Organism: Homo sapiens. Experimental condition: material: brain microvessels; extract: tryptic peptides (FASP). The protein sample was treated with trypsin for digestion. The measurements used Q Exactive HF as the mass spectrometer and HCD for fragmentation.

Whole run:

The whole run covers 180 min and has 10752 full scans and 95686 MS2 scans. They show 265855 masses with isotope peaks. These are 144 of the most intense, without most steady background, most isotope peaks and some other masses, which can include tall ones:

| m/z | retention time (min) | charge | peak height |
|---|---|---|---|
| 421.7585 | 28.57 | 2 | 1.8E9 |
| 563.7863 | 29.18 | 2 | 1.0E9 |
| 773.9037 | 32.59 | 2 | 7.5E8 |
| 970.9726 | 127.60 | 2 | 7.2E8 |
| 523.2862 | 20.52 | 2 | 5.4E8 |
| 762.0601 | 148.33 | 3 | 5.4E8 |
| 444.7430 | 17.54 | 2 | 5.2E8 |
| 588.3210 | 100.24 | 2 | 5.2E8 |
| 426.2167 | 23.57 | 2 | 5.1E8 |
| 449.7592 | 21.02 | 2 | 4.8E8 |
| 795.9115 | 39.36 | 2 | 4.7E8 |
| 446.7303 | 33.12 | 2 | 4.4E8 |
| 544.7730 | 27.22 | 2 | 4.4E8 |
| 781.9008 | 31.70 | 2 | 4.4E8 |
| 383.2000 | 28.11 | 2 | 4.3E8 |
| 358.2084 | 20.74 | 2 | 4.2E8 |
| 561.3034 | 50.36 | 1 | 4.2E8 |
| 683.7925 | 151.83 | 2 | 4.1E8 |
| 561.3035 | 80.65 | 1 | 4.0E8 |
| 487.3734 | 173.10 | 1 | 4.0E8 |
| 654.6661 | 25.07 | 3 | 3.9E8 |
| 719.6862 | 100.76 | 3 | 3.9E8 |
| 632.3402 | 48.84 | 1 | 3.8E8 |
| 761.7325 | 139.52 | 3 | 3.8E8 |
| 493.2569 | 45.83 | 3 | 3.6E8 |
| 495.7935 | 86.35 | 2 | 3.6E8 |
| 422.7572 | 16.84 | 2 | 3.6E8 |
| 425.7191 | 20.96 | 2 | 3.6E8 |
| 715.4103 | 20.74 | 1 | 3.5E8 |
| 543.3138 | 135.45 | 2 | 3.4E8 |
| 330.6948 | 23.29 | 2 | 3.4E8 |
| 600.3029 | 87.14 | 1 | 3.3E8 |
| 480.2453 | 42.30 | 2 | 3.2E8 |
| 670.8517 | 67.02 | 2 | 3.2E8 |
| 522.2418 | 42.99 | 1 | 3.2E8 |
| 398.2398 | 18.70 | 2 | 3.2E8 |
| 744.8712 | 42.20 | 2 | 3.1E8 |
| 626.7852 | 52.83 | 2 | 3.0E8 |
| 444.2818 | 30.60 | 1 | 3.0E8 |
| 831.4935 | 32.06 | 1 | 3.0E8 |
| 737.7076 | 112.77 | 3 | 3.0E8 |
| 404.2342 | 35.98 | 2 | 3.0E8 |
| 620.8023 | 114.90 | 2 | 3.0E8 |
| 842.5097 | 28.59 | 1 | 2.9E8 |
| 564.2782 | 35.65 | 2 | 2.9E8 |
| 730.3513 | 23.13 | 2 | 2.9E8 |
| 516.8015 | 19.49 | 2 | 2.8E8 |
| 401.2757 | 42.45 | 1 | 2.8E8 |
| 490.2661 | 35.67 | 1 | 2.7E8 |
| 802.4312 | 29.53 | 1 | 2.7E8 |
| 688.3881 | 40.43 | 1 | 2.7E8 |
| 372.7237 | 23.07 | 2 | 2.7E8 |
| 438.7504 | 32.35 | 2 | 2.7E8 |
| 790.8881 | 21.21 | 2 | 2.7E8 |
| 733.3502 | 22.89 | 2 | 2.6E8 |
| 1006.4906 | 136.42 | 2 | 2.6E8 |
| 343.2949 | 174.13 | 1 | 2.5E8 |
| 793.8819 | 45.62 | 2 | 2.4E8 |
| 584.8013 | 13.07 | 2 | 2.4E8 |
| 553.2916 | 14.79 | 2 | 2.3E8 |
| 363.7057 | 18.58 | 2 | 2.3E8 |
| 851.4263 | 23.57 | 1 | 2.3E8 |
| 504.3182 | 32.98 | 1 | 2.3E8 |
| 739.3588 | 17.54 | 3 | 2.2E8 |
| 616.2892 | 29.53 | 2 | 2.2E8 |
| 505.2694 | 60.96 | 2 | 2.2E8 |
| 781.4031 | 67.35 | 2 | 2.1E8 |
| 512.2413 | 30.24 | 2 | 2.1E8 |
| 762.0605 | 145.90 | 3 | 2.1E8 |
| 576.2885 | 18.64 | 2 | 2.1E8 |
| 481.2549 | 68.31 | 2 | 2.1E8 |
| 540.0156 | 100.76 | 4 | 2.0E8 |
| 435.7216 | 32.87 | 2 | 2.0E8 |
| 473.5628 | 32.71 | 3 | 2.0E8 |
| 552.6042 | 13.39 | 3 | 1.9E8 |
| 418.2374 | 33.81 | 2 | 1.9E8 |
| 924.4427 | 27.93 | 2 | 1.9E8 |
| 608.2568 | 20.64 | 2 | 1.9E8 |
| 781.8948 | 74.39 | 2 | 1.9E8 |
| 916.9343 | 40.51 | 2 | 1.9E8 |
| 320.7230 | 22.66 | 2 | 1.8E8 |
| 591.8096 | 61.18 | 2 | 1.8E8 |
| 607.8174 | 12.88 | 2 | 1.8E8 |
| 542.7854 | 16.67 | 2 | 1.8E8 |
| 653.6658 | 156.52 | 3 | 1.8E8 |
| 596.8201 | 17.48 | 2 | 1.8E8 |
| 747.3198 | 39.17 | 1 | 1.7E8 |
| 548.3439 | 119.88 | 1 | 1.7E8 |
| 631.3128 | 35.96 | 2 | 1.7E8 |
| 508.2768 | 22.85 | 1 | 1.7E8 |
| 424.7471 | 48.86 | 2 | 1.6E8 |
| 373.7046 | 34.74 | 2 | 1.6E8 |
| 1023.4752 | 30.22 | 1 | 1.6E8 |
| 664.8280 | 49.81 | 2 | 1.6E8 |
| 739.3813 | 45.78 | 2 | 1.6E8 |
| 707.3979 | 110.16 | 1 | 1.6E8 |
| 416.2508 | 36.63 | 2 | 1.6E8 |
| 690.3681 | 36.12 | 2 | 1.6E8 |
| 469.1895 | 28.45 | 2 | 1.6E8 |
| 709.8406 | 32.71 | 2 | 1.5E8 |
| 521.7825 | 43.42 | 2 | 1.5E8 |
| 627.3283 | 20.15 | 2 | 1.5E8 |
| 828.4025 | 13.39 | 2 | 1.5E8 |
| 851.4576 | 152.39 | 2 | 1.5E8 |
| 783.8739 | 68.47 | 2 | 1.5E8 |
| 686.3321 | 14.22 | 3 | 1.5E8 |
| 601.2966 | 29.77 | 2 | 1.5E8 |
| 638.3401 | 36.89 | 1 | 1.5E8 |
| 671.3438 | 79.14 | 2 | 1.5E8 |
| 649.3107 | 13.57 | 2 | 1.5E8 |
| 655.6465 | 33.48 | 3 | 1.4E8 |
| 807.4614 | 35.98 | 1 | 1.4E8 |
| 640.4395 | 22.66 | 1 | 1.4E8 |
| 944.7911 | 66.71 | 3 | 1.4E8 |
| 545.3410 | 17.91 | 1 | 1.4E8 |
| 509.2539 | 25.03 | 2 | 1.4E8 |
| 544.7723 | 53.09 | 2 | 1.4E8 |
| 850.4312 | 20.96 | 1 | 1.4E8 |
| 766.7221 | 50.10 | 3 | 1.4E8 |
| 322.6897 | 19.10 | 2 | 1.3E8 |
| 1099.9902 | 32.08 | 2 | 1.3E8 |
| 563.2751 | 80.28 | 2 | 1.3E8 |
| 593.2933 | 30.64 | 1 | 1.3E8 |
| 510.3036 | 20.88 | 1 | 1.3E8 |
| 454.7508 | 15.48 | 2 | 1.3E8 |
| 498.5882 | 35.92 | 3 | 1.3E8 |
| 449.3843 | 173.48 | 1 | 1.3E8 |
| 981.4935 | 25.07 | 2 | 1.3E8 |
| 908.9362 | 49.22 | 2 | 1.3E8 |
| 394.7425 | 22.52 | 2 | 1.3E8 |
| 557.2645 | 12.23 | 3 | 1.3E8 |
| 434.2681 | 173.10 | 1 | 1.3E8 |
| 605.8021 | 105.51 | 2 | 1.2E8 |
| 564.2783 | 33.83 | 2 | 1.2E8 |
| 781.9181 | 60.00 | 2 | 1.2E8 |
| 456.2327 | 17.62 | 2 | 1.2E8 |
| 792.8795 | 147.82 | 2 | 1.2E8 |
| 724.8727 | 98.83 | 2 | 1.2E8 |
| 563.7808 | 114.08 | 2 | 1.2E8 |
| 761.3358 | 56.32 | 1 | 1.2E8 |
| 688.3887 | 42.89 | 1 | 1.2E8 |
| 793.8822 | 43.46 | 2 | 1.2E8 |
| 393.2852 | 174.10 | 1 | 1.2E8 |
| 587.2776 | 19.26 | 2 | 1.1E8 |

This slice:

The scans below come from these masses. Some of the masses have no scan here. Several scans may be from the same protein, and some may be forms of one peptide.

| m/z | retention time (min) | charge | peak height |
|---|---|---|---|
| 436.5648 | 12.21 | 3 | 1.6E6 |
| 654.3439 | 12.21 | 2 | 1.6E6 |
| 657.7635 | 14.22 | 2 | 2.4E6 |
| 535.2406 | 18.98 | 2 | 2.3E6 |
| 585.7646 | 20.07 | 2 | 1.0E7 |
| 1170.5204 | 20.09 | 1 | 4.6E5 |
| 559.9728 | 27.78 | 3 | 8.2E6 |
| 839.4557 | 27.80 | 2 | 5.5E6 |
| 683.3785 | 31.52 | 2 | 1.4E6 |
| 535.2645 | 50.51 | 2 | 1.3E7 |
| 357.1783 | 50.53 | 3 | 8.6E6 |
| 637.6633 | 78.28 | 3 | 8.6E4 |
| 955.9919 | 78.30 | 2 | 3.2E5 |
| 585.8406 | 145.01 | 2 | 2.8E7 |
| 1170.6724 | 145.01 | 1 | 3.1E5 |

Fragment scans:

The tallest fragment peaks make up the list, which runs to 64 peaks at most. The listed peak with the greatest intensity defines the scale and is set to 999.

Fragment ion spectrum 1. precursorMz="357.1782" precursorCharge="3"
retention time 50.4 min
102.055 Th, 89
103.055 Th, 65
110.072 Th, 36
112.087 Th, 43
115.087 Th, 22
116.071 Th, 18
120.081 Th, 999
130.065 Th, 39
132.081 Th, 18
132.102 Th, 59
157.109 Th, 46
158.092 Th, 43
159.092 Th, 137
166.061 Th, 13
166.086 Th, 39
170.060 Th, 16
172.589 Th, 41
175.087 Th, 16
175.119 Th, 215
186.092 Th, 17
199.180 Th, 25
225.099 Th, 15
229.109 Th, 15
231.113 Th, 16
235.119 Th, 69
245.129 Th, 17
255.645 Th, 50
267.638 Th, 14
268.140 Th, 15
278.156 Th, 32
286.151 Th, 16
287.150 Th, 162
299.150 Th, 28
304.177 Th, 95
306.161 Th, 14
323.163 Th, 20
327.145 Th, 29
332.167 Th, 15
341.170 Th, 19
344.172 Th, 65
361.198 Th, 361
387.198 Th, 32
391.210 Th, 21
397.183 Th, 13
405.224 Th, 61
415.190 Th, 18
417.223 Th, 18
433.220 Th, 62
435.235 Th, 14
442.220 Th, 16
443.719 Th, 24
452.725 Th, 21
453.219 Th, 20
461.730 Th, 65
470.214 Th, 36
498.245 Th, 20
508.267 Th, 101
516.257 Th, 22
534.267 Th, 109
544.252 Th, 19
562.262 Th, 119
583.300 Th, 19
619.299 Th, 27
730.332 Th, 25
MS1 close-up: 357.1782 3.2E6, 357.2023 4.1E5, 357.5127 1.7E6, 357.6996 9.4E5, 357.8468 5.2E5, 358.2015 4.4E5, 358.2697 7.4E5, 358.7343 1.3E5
Fragment matches:
y(1): 175.12
y(2): 361.20
y(3): 508.27
y(6)^2: 461.73
b(2): 304.18
b(3): 433.22
b(4): 562.26
y(1)-H2O: 157.11
y(1)-NH3: 158.09
y(2)-NH3: 344.17
y(2)-NH3^2: 172.59
y(4)-H2O: 619.30
y(6)-H2O^2: 452.73
y(6)-NH3^2: 453.22
b(2)-NH3: 287.15
b(4)-H2O: 544.25
a(3): 405.22
a(4): 534.27
int(RE-H2O): 268.14
int(RE): 286.15
Imm-E: 102.06
Imm-R-NH3: 112.09
Imm-F: 120.08
Imm-W: 159.09
Top candidate: FREEFWR
Confidence: high, 99%

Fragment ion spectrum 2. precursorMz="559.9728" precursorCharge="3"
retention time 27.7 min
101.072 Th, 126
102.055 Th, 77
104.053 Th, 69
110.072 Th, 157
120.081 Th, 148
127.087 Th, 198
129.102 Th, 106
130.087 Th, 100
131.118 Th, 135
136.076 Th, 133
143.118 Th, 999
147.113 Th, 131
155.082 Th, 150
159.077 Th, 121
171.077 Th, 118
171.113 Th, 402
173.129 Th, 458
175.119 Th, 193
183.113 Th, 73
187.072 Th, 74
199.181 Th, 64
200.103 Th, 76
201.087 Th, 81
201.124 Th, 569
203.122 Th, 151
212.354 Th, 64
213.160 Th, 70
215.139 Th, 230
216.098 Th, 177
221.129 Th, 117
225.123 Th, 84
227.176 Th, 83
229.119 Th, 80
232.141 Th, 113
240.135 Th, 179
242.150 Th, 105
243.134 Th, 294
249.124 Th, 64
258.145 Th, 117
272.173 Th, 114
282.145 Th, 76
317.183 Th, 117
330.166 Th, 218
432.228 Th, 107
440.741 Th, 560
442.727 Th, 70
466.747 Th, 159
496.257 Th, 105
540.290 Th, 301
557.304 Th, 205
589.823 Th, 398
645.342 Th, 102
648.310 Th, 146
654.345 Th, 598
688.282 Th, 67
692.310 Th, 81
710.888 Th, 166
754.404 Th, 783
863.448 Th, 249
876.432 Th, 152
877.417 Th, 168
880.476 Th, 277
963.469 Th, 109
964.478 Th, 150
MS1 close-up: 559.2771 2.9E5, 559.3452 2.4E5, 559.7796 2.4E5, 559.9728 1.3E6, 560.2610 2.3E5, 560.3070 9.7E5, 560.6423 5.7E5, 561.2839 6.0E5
Fragment matches:
y(1): 175.12
y(2): 272.17
y(8): 880.48
y(8)^2: 440.74
y(10)^2: 540.29
y(11)^2: 589.82
y(12)^2: 654.35
y(13)^2: 710.89
y(14)^2: 754.40
b(2): 171.11
b(3): 258.15
y(8)-NH3: 863.45
y(8)-NH3^2: 432.23
y(9)-NH3^2: 496.26
y(12)-H2O^2: 645.34
b(3)-H2O: 240.14
a(2): 143.12
int(PG-CO): 127.09
int(PG): 155.08
int(SL-CO): 173.13
int(SL-H2O): 183.11
int(AQ): 200.10
int(SL): 201.12
int(LE-CO): 215.14
int(LE-H2O): 225.12
int(EV): 229.12
int(LE): 243.13
int(SLE): 330.17
Imm-Q: 101.07
Imm-E: 102.06
Top candidate: AVSLEVAQPGPSNRPR
Confidence: high, 99%

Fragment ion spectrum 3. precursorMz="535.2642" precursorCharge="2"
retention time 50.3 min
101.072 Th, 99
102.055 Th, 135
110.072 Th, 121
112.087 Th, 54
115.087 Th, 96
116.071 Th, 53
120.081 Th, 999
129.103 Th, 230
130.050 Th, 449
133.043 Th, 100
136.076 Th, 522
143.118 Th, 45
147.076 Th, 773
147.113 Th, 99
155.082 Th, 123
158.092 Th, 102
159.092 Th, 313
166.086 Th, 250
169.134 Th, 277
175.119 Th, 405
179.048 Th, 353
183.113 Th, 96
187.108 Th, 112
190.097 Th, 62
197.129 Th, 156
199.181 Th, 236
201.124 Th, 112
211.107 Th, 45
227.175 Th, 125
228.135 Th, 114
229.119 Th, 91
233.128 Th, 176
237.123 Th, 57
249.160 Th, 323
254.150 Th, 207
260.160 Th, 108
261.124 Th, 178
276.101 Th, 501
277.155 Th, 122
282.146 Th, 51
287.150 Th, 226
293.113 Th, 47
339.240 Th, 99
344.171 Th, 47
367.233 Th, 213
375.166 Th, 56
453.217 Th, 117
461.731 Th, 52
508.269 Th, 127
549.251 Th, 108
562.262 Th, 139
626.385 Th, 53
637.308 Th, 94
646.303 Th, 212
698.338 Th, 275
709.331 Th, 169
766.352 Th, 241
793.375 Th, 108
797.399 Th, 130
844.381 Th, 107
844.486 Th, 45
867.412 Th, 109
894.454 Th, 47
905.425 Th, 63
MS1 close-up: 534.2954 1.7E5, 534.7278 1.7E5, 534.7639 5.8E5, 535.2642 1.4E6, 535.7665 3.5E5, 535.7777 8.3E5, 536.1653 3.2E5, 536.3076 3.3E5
The same neutral mass as scan 1, in a different charge state and at about the same time. Recurring here: that scan's b(4), y(1), y(3) and y(6)^2.
Fragment matches:
y(1): 175.12
y(3): 508.27
y(4): 637.31
y(5): 766.35
y(6)^2: 461.73
b(4): 562.26
b(5): 709.33
y(1)-NH3: 158.09
y(2)-NH3: 344.17
y(5)-NH3^2: 375.17
y(6)-NH3: 905.43
y(6)-NH3^2: 453.22
b(2)-NH3: 287.15
Imm-E: 102.06
Imm-R-NH3: 112.09
Imm-F: 120.08
Imm-W: 159.09
Top candidate: FREEFWR
Confidence: high, 99%

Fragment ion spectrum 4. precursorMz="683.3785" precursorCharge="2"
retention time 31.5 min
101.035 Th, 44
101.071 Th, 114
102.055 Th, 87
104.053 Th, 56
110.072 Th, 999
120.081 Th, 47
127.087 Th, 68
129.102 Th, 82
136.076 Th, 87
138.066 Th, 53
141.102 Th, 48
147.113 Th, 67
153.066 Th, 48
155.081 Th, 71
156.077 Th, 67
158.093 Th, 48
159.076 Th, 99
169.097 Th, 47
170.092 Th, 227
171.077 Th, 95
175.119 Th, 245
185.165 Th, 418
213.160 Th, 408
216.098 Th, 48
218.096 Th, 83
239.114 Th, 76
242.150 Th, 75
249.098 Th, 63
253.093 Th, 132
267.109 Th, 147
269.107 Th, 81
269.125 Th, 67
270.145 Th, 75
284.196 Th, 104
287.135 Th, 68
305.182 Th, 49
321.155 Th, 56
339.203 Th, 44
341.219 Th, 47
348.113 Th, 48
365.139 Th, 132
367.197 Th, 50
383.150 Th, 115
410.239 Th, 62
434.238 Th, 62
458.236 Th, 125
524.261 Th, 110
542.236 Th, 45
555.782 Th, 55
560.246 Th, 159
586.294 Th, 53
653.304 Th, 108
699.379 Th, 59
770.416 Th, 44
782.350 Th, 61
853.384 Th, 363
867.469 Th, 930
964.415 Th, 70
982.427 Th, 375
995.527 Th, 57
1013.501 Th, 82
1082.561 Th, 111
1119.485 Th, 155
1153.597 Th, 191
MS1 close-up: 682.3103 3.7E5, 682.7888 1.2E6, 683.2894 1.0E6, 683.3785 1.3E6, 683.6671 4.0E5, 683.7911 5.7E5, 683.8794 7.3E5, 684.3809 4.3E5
Fragment matches:
y(1): 175.12
y(4): 458.24
y(5): 586.29
y(6): 699.38
y(7): 770.42
y(8): 867.47
y(8)^2: 434.24
y(9): 995.53
y(10): 1082.56
y(11): 1153.60
b(2): 213.16
b(3): 284.20
y(1)-NH3: 158.09
y(2)-NH3: 287.14
a(2): 185.17
int(QPAL): 410.24
Imm-Q: 101.07
Imm-E: 102.06
Top candidate: LVASQPALQGPER
Confidence: high, 99%

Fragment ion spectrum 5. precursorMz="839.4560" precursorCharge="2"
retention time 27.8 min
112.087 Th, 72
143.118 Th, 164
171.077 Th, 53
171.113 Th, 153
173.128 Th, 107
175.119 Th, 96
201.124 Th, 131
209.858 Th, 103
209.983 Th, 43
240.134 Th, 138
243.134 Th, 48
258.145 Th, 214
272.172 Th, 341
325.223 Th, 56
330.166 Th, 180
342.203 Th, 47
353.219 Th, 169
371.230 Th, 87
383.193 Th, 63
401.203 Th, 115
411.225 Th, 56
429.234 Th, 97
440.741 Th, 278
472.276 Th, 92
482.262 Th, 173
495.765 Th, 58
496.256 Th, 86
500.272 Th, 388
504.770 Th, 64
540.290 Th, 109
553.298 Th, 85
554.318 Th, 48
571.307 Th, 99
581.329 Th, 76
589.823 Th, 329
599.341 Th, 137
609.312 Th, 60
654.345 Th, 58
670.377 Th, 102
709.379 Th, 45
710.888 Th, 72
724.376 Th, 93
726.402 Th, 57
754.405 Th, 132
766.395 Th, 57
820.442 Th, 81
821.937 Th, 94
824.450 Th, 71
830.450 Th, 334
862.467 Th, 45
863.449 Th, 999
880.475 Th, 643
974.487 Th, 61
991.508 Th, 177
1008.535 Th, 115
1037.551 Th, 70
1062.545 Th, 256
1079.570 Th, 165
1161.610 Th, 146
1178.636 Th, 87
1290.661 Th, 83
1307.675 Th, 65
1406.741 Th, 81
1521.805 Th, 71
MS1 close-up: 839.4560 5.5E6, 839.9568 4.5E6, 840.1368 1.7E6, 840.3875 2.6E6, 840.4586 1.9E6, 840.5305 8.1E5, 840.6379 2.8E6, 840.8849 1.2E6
The same neutral mass as scan 2, in a different charge state and at about the same time. Shared peaks include scan 2's y(2), y(8), y(8)^2, y(10)^2, y(11)^2, y(12)^2, y(13)^2 and y(14)^2.
Fragment matches:
y(1): 175.12
y(2): 272.17
y(6): 726.40
y(8): 880.48
y(8)^2: 440.74
y(9): 1008.54
y(9)^2: 504.77
y(10): 1079.57
y(10)^2: 540.29
y(11): 1178.64
y(11)^2: 589.82
y(12): 1307.68
y(12)^2: 654.35
y(13)^2: 710.89
y(14)^2: 754.41
b(2): 171.11
b(3): 258.15
b(4): 371.23
b(5): 500.27
b(6): 599.34
b(7): 670.38
b(14): 1406.74
y(6)-NH3: 709.38
y(7)-NH3: 766.40
y(8)-H2O: 862.47
y(8)-NH3: 863.45
y(9)-NH3: 991.51
y(9)-H2O^2: 495.77
y(9)-NH3^2: 496.26
y(10)-NH3: 1062.55
y(11)-NH3: 1161.61
y(12)-NH3: 1290.66
b(3)-H2O: 240.13
b(4)-H2O: 353.22
b(5)-H2O: 482.26
b(6)-H2O: 581.33
a(2): 143.12
a(5): 472.28
precursor-H2O^2: 830.45
int(SL-CO): 173.13
int(SL): 201.12
int(LE): 243.13
int(SLE): 330.17
int(LEV): 342.20
int(VSLE): 429.23
int(PGPSNR): 609.31
Imm-R-NH3: 112.09
Top candidate: AVSLEVAQPGPSNRPR
Confidence: high, 99%

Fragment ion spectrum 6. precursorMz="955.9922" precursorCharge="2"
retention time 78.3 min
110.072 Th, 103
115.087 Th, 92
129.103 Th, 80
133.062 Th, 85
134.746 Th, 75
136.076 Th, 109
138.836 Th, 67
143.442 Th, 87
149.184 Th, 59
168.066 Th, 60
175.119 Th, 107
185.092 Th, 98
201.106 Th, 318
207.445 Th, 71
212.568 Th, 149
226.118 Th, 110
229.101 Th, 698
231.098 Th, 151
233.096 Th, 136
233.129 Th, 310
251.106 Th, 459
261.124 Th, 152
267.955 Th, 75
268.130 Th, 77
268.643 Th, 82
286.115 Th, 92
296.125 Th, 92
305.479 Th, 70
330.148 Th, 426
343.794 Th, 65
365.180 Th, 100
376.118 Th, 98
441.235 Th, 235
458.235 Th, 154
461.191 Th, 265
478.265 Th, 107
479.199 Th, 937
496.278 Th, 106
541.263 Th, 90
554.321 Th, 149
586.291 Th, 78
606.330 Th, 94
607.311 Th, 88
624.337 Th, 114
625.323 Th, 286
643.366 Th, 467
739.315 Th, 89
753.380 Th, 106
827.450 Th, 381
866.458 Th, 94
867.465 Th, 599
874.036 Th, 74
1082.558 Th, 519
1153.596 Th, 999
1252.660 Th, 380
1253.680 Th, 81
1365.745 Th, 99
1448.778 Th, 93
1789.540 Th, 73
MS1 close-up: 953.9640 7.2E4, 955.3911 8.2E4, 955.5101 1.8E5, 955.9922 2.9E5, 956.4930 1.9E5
Compared with scan 4, this peptide measures about 545.23 Da heavier. Shared peaks include scan 4's y(1), y(4), y(5), y(8), y(10) and y(11).
Fragment matches:
y(1): 175.12
y(4): 458.24
y(5): 586.29
y(8): 867.47
y(10): 1082.56
y(11): 1153.60
y(12): 1252.66
y(13): 1365.75
b(3): 286.12
y(7)-NH3: 753.38
y(14)-CH4SO: 1448.78
Top candidate: GNNIM(+15.99)LVASQPALQGPER
Confidence: high, 99%

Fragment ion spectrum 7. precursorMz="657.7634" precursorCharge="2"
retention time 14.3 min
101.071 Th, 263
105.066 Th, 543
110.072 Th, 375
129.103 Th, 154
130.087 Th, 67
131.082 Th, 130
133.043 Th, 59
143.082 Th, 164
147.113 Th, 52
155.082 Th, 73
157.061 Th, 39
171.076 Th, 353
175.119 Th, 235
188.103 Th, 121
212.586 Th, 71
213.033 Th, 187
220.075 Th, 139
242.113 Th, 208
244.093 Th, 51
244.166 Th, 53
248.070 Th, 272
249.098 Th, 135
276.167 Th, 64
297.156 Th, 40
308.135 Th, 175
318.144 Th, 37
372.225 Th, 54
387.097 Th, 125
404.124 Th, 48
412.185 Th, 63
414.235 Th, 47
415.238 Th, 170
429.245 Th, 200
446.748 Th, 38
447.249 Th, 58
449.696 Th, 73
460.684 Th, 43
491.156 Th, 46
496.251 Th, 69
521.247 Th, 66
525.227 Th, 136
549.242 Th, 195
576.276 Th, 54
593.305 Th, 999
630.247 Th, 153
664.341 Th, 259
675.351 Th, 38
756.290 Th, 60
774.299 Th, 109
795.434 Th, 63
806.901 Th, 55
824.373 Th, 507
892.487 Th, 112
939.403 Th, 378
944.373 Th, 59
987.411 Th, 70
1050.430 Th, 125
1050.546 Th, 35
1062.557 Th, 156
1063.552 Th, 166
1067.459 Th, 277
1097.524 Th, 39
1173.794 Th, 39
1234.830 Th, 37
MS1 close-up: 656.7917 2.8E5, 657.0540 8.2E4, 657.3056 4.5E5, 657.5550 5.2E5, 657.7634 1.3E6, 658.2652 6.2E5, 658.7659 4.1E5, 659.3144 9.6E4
Fragment matches:
y(1): 175.12
y(2): 276.17
y(4): 496.25
y(5): 593.31
y(5)^2: 297.16
y(6): 664.34
y(7): 824.37
y(8): 939.40
y(9): 1067.46
b(2): 248.07
b(4): 491.16
y(5)-NH3: 576.28
y(9)-NH3: 1050.43
y(9)-H2O^2: 525.23
a(2): 220.08
int(PGY): 318.14
int(C(+57.02)QD): 404.12
Imm-Q: 101.07
Imm-C(cam): 133.04
Top candidate: SC(+57.02)QDC(+57.02)APGYTR
Confidence: high, 99%

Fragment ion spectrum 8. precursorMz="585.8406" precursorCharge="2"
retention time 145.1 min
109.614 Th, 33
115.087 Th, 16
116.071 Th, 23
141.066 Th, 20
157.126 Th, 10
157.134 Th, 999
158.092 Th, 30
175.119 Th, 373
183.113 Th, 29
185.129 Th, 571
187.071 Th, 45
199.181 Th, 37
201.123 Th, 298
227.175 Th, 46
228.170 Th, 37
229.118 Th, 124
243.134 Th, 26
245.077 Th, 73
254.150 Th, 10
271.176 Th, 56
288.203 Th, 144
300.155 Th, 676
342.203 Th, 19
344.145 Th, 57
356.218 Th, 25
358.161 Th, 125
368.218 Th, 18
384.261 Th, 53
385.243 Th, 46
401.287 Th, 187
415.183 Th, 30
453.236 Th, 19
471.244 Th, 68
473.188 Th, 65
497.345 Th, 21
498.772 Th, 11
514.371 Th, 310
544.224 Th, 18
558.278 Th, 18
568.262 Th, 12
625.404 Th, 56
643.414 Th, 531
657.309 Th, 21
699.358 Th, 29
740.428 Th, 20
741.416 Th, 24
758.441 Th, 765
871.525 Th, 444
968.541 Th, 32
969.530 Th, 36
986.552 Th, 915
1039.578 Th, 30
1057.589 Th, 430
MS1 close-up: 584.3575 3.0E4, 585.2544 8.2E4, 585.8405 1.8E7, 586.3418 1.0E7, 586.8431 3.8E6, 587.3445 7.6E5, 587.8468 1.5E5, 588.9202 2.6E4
Fragment matches:
y(1): 175.12
y(2): 288.20
y(3): 401.29
y(4): 514.37
y(5): 643.41
y(6): 758.44
y(7): 871.53
y(8): 986.55
y(9): 1057.59
b(2): 185.13
b(3): 300.16
b(6): 657.31
y(1)-NH3: 158.09
y(2)-NH3: 271.18
y(3)-NH3: 384.26
y(4)-NH3: 497.35
y(5)-H2O: 625.40
y(6)-H2O: 740.43
y(6)-NH3: 741.42
y(8)-H2O: 968.54
y(8)-NH3: 969.53
y(9)-H2O: 1039.58
a(2): 157.13
int(AD): 187.07
int(LL-CO): 199.18
int(DL-CO): 201.12
int(LL): 227.18
int(DL): 229.12
int(EL): 243.13
int(DE): 245.08
int(DLD): 344.15
int(ELL): 356.22
int(LDE): 358.16
int(ADLD): 415.18
int(LDEL): 471.24
int(DLDE): 473.19
Top candidate: LADLDELLIR
Confidence: high, 99%

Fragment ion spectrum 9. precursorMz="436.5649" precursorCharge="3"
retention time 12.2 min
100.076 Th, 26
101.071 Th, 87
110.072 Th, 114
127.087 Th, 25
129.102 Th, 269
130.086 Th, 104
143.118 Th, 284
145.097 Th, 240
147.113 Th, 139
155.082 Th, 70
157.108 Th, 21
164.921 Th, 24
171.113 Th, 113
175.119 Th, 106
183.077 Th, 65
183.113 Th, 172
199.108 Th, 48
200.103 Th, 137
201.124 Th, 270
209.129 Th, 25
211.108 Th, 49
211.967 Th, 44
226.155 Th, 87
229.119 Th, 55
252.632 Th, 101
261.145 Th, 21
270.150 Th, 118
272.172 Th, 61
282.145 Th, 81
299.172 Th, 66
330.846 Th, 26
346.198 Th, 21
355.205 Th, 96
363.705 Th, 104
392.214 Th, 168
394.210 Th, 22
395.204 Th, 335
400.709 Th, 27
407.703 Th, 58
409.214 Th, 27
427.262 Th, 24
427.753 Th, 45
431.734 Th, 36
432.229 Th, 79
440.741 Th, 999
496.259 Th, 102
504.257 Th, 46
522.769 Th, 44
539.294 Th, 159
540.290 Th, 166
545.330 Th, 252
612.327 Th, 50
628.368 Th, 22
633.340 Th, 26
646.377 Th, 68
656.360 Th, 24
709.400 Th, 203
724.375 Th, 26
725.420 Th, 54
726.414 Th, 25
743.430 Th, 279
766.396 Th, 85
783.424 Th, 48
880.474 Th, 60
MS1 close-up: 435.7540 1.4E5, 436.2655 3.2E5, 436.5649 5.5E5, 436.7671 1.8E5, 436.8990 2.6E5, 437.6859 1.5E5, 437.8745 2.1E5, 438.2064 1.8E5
Compared with scan 2, the neutral mass is about 370.22 Da lighter. Shared peaks include that scan's y(1), y(2), y(8), y(8)^2 and y(10)^2.
Fragment matches:
y(1): 175.12
y(2): 272.17
y(6)^2: 363.71
y(7): 783.42
y(7)^2: 392.21
y(8): 880.47
y(8)^2: 440.74
y(10)^2: 540.29
b(2): 229.12
y(1)-H2O: 157.11
y(5)-NH3: 612.33
y(7)-NH3: 766.40
y(8)-H2O^2: 431.73
y(8)-NH3^2: 432.23
y(9)-NH3^2: 496.26
b(2)-H2O: 211.11
b(3)-H2O: 282.15
a(2): 201.12
int(VAQ): 299.17
Imm-Q: 101.07
Top candidate: EVAQPGPSNRPR
Confidence: high, 99%

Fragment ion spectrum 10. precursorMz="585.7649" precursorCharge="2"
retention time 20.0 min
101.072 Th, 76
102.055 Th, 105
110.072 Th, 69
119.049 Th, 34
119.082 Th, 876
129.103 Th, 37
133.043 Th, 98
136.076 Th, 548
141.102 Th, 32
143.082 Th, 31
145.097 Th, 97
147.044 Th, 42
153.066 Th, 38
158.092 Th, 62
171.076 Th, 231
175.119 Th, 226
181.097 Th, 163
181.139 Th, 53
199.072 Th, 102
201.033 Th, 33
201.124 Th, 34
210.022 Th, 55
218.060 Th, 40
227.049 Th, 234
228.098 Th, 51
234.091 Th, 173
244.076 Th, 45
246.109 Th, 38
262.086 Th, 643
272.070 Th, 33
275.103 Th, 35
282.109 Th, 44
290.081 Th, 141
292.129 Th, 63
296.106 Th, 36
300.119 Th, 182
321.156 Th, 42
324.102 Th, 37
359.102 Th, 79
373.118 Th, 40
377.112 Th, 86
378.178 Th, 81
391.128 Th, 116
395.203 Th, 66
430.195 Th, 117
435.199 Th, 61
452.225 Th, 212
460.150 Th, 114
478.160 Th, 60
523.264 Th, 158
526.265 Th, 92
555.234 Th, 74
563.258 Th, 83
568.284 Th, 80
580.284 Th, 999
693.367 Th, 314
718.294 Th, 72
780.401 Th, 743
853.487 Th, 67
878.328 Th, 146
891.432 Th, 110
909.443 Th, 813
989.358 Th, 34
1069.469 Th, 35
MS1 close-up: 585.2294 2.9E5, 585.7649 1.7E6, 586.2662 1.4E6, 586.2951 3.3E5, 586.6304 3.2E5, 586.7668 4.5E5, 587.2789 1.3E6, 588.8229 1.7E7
Fragment matches:
y(1): 175.12
y(3): 395.20
y(4): 452.23
y(5): 523.26
y(6): 580.28
y(7): 693.37
y(8): 780.40
y(9): 909.44
y(10): 1069.47
b(2): 262.09
b(3): 391.13
b(4): 478.16
y(1)-NH3: 158.09
y(2)-NH3: 321.16
y(3)-NH3: 378.18
y(4)-NH3: 435.20
y(6)-NH3: 563.26
y(9)-H2O: 891.43
b(2)-H2O: 244.08
b(3)-H2O: 373.12
b(4)-H2O: 460.15
a(2): 234.09
int(SL): 201.12
int(C(+57.02)E-H2O): 272.07
int(C(+57.02)E): 290.08
int(C(+57.02)ES-H2O): 359.10
int(C(+57.02)ES): 377.11
Imm-E: 102.06
Imm-C(cam): 133.04
Imm-Y: 136.08
Top candidate: TC(+57.02)ESLGAGGYR
Confidence: high, 99%

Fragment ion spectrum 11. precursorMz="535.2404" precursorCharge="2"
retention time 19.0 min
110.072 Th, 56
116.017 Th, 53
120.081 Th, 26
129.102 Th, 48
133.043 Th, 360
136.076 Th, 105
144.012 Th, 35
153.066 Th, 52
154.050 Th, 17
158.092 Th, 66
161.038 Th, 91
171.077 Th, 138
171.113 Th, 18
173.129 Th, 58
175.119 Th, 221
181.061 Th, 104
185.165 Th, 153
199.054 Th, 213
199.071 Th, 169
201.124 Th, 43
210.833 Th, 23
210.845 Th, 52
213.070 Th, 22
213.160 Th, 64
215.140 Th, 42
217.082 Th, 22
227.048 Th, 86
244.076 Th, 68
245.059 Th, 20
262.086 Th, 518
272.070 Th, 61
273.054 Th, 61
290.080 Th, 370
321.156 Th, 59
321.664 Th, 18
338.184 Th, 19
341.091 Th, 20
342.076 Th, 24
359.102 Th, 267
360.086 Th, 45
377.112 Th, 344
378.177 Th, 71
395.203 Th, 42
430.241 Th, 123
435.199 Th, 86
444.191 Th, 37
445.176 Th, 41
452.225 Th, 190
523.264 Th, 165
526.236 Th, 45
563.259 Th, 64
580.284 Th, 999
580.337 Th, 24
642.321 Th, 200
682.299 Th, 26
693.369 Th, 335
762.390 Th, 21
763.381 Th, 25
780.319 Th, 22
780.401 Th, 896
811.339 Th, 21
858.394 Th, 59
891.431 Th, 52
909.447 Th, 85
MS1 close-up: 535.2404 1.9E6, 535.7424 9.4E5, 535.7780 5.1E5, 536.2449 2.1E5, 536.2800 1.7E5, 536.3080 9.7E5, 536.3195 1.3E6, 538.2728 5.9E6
Against scan 10, the neutral mass is about 101.05 Da lighter. Recurring here: scan 10's y(1), y(3), y(4), y(5), y(6), y(7), y(8) and y(9). Moved by the same mass: that scan's b(3) to 290.08 (b(2) here), b(4) to 377.11 (b(3) here).
Fragment matches:
y(1): 175.12
y(2): 338.18
y(3): 395.20
y(4): 452.23
y(5): 523.26
y(6): 580.28
y(7): 693.37
y(8): 780.40
y(9): 909.45
b(2): 290.08
b(3): 377.11
y(1)-NH3: 158.09
y(2)-NH3: 321.16
y(3)-NH3: 378.18
y(4)-NH3: 435.20
y(6)-NH3: 563.26
y(8)-H2O: 762.39
y(8)-NH3: 763.38
y(9)-H2O: 891.43
b(2)-H2O: 272.07
b(3)-H2O: 359.10
a(1): 133.04
a(2): 262.09
precursor-H2O^2: 526.24
int(LG): 171.11
int(SL-CO): 173.13
int(ES-H2O): 199.07
int(SL): 201.12
int(ES): 217.08
Imm-Y: 136.08
Top candidate: C(+57.02)ESLGAGGYR
Confidence: high, 99%

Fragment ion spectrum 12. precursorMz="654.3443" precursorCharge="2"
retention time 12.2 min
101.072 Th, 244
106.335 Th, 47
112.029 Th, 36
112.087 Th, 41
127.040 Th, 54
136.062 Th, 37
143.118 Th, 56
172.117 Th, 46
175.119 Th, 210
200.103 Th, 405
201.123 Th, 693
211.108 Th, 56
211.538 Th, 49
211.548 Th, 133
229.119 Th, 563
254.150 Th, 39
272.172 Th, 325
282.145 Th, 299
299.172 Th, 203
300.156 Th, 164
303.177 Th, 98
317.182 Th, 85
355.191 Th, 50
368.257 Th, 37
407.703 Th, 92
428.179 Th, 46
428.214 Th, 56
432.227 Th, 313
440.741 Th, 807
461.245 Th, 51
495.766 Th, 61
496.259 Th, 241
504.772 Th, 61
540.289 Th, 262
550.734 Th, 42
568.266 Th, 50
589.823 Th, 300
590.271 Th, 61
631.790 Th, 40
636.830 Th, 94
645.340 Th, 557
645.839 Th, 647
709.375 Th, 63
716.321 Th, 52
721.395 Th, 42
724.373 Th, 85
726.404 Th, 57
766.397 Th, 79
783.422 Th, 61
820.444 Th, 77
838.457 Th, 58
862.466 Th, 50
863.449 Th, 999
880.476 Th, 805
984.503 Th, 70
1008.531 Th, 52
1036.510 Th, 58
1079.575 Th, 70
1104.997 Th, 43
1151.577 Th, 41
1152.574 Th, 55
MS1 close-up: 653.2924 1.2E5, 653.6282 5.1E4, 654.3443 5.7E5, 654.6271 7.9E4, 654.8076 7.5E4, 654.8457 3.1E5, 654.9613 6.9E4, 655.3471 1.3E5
The same neutral mass as scan 9, at another charge and at about the same time. The peaks in common include that scan's b(2), y(1), y(2), y(7), y(8), y(8)^2 and y(10)^2.
Fragment matches:
y(1): 175.12
y(2): 272.17
y(6): 726.40
y(7): 783.42
y(8): 880.48
y(8)^2: 440.74
y(9): 1008.53
y(9)^2: 504.77
y(10): 1079.58
y(10)^2: 540.29
y(11)^2: 589.82
b(2): 229.12
b(3): 300.16
b(4): 428.21
b(10): 1036.51
y(6)-NH3: 709.38
y(6)-NH3^2: 355.19
y(7)-NH3: 766.40
y(8)-H2O: 862.47
y(8)-NH3: 863.45
y(8)-NH3^2: 432.23
y(9)-H2O^2: 495.77
y(9)-NH3^2: 496.26
b(2)-H2O: 211.11
b(3)-H2O: 282.15
a(2): 201.12
precursor-H2O^2: 645.34
int(AQ): 200.10
int(VAQ): 299.17
Imm-Q: 101.07
Imm-R-NH3: 112.09
precursor-H2O^2 13C: 645.84
Top candidate: EVAQPGPSNRPR
Confidence: high, 99%

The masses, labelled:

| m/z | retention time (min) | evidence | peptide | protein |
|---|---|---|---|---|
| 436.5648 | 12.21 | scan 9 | EVAQPGPSNRPR | HSPG2 |
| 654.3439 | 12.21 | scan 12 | EVAQPGPSNRPR | HSPG2 |
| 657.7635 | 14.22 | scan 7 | SC(+57.02)QDC(+57.02)APGYTR | HSPG2 |
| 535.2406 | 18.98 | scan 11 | C(+57.02)ESLGAGGYR | HSPG2 |
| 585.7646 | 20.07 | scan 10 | TC(+57.02)ESLGAGGYR | HSPG2 |
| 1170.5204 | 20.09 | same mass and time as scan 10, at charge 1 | TC(+57.02)ESLGAGGYR | HSPG2 |
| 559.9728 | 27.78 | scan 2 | AVSLEVAQPGPSNRPR | HSPG2 |
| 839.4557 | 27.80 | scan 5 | AVSLEVAQPGPSNRPR | HSPG2 |
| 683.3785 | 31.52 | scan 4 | LVASQPALQGPER | HSPG2 |
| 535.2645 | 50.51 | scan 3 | FREEFWR | HSPG2 |
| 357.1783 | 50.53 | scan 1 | FREEFWR | HSPG2 |
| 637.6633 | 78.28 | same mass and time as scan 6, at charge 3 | GNNIM(+15.99)LVASQPALQGPER | HSPG2 |
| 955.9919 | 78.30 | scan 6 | GNNIM(+15.99)LVASQPALQGPER | HSPG2 |
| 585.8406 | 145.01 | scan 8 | LADLDELLIR | HSPG2 |
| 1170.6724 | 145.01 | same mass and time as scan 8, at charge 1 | LADLDELLIR | HSPG2 |

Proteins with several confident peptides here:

- Scans 1, 2, 3, 4, 5, 6, 7, 8, 9, 10, 11 and 12: 9 peptides of Basement membrane-specific heparan sulfate proteoglycan core protein (HSPG2, P98160). These scans cover residues 1439-1456, 1463-1469, 1485-1494, 1508-1523, 1540-1550 and 1627-1637 of its 4391 residues.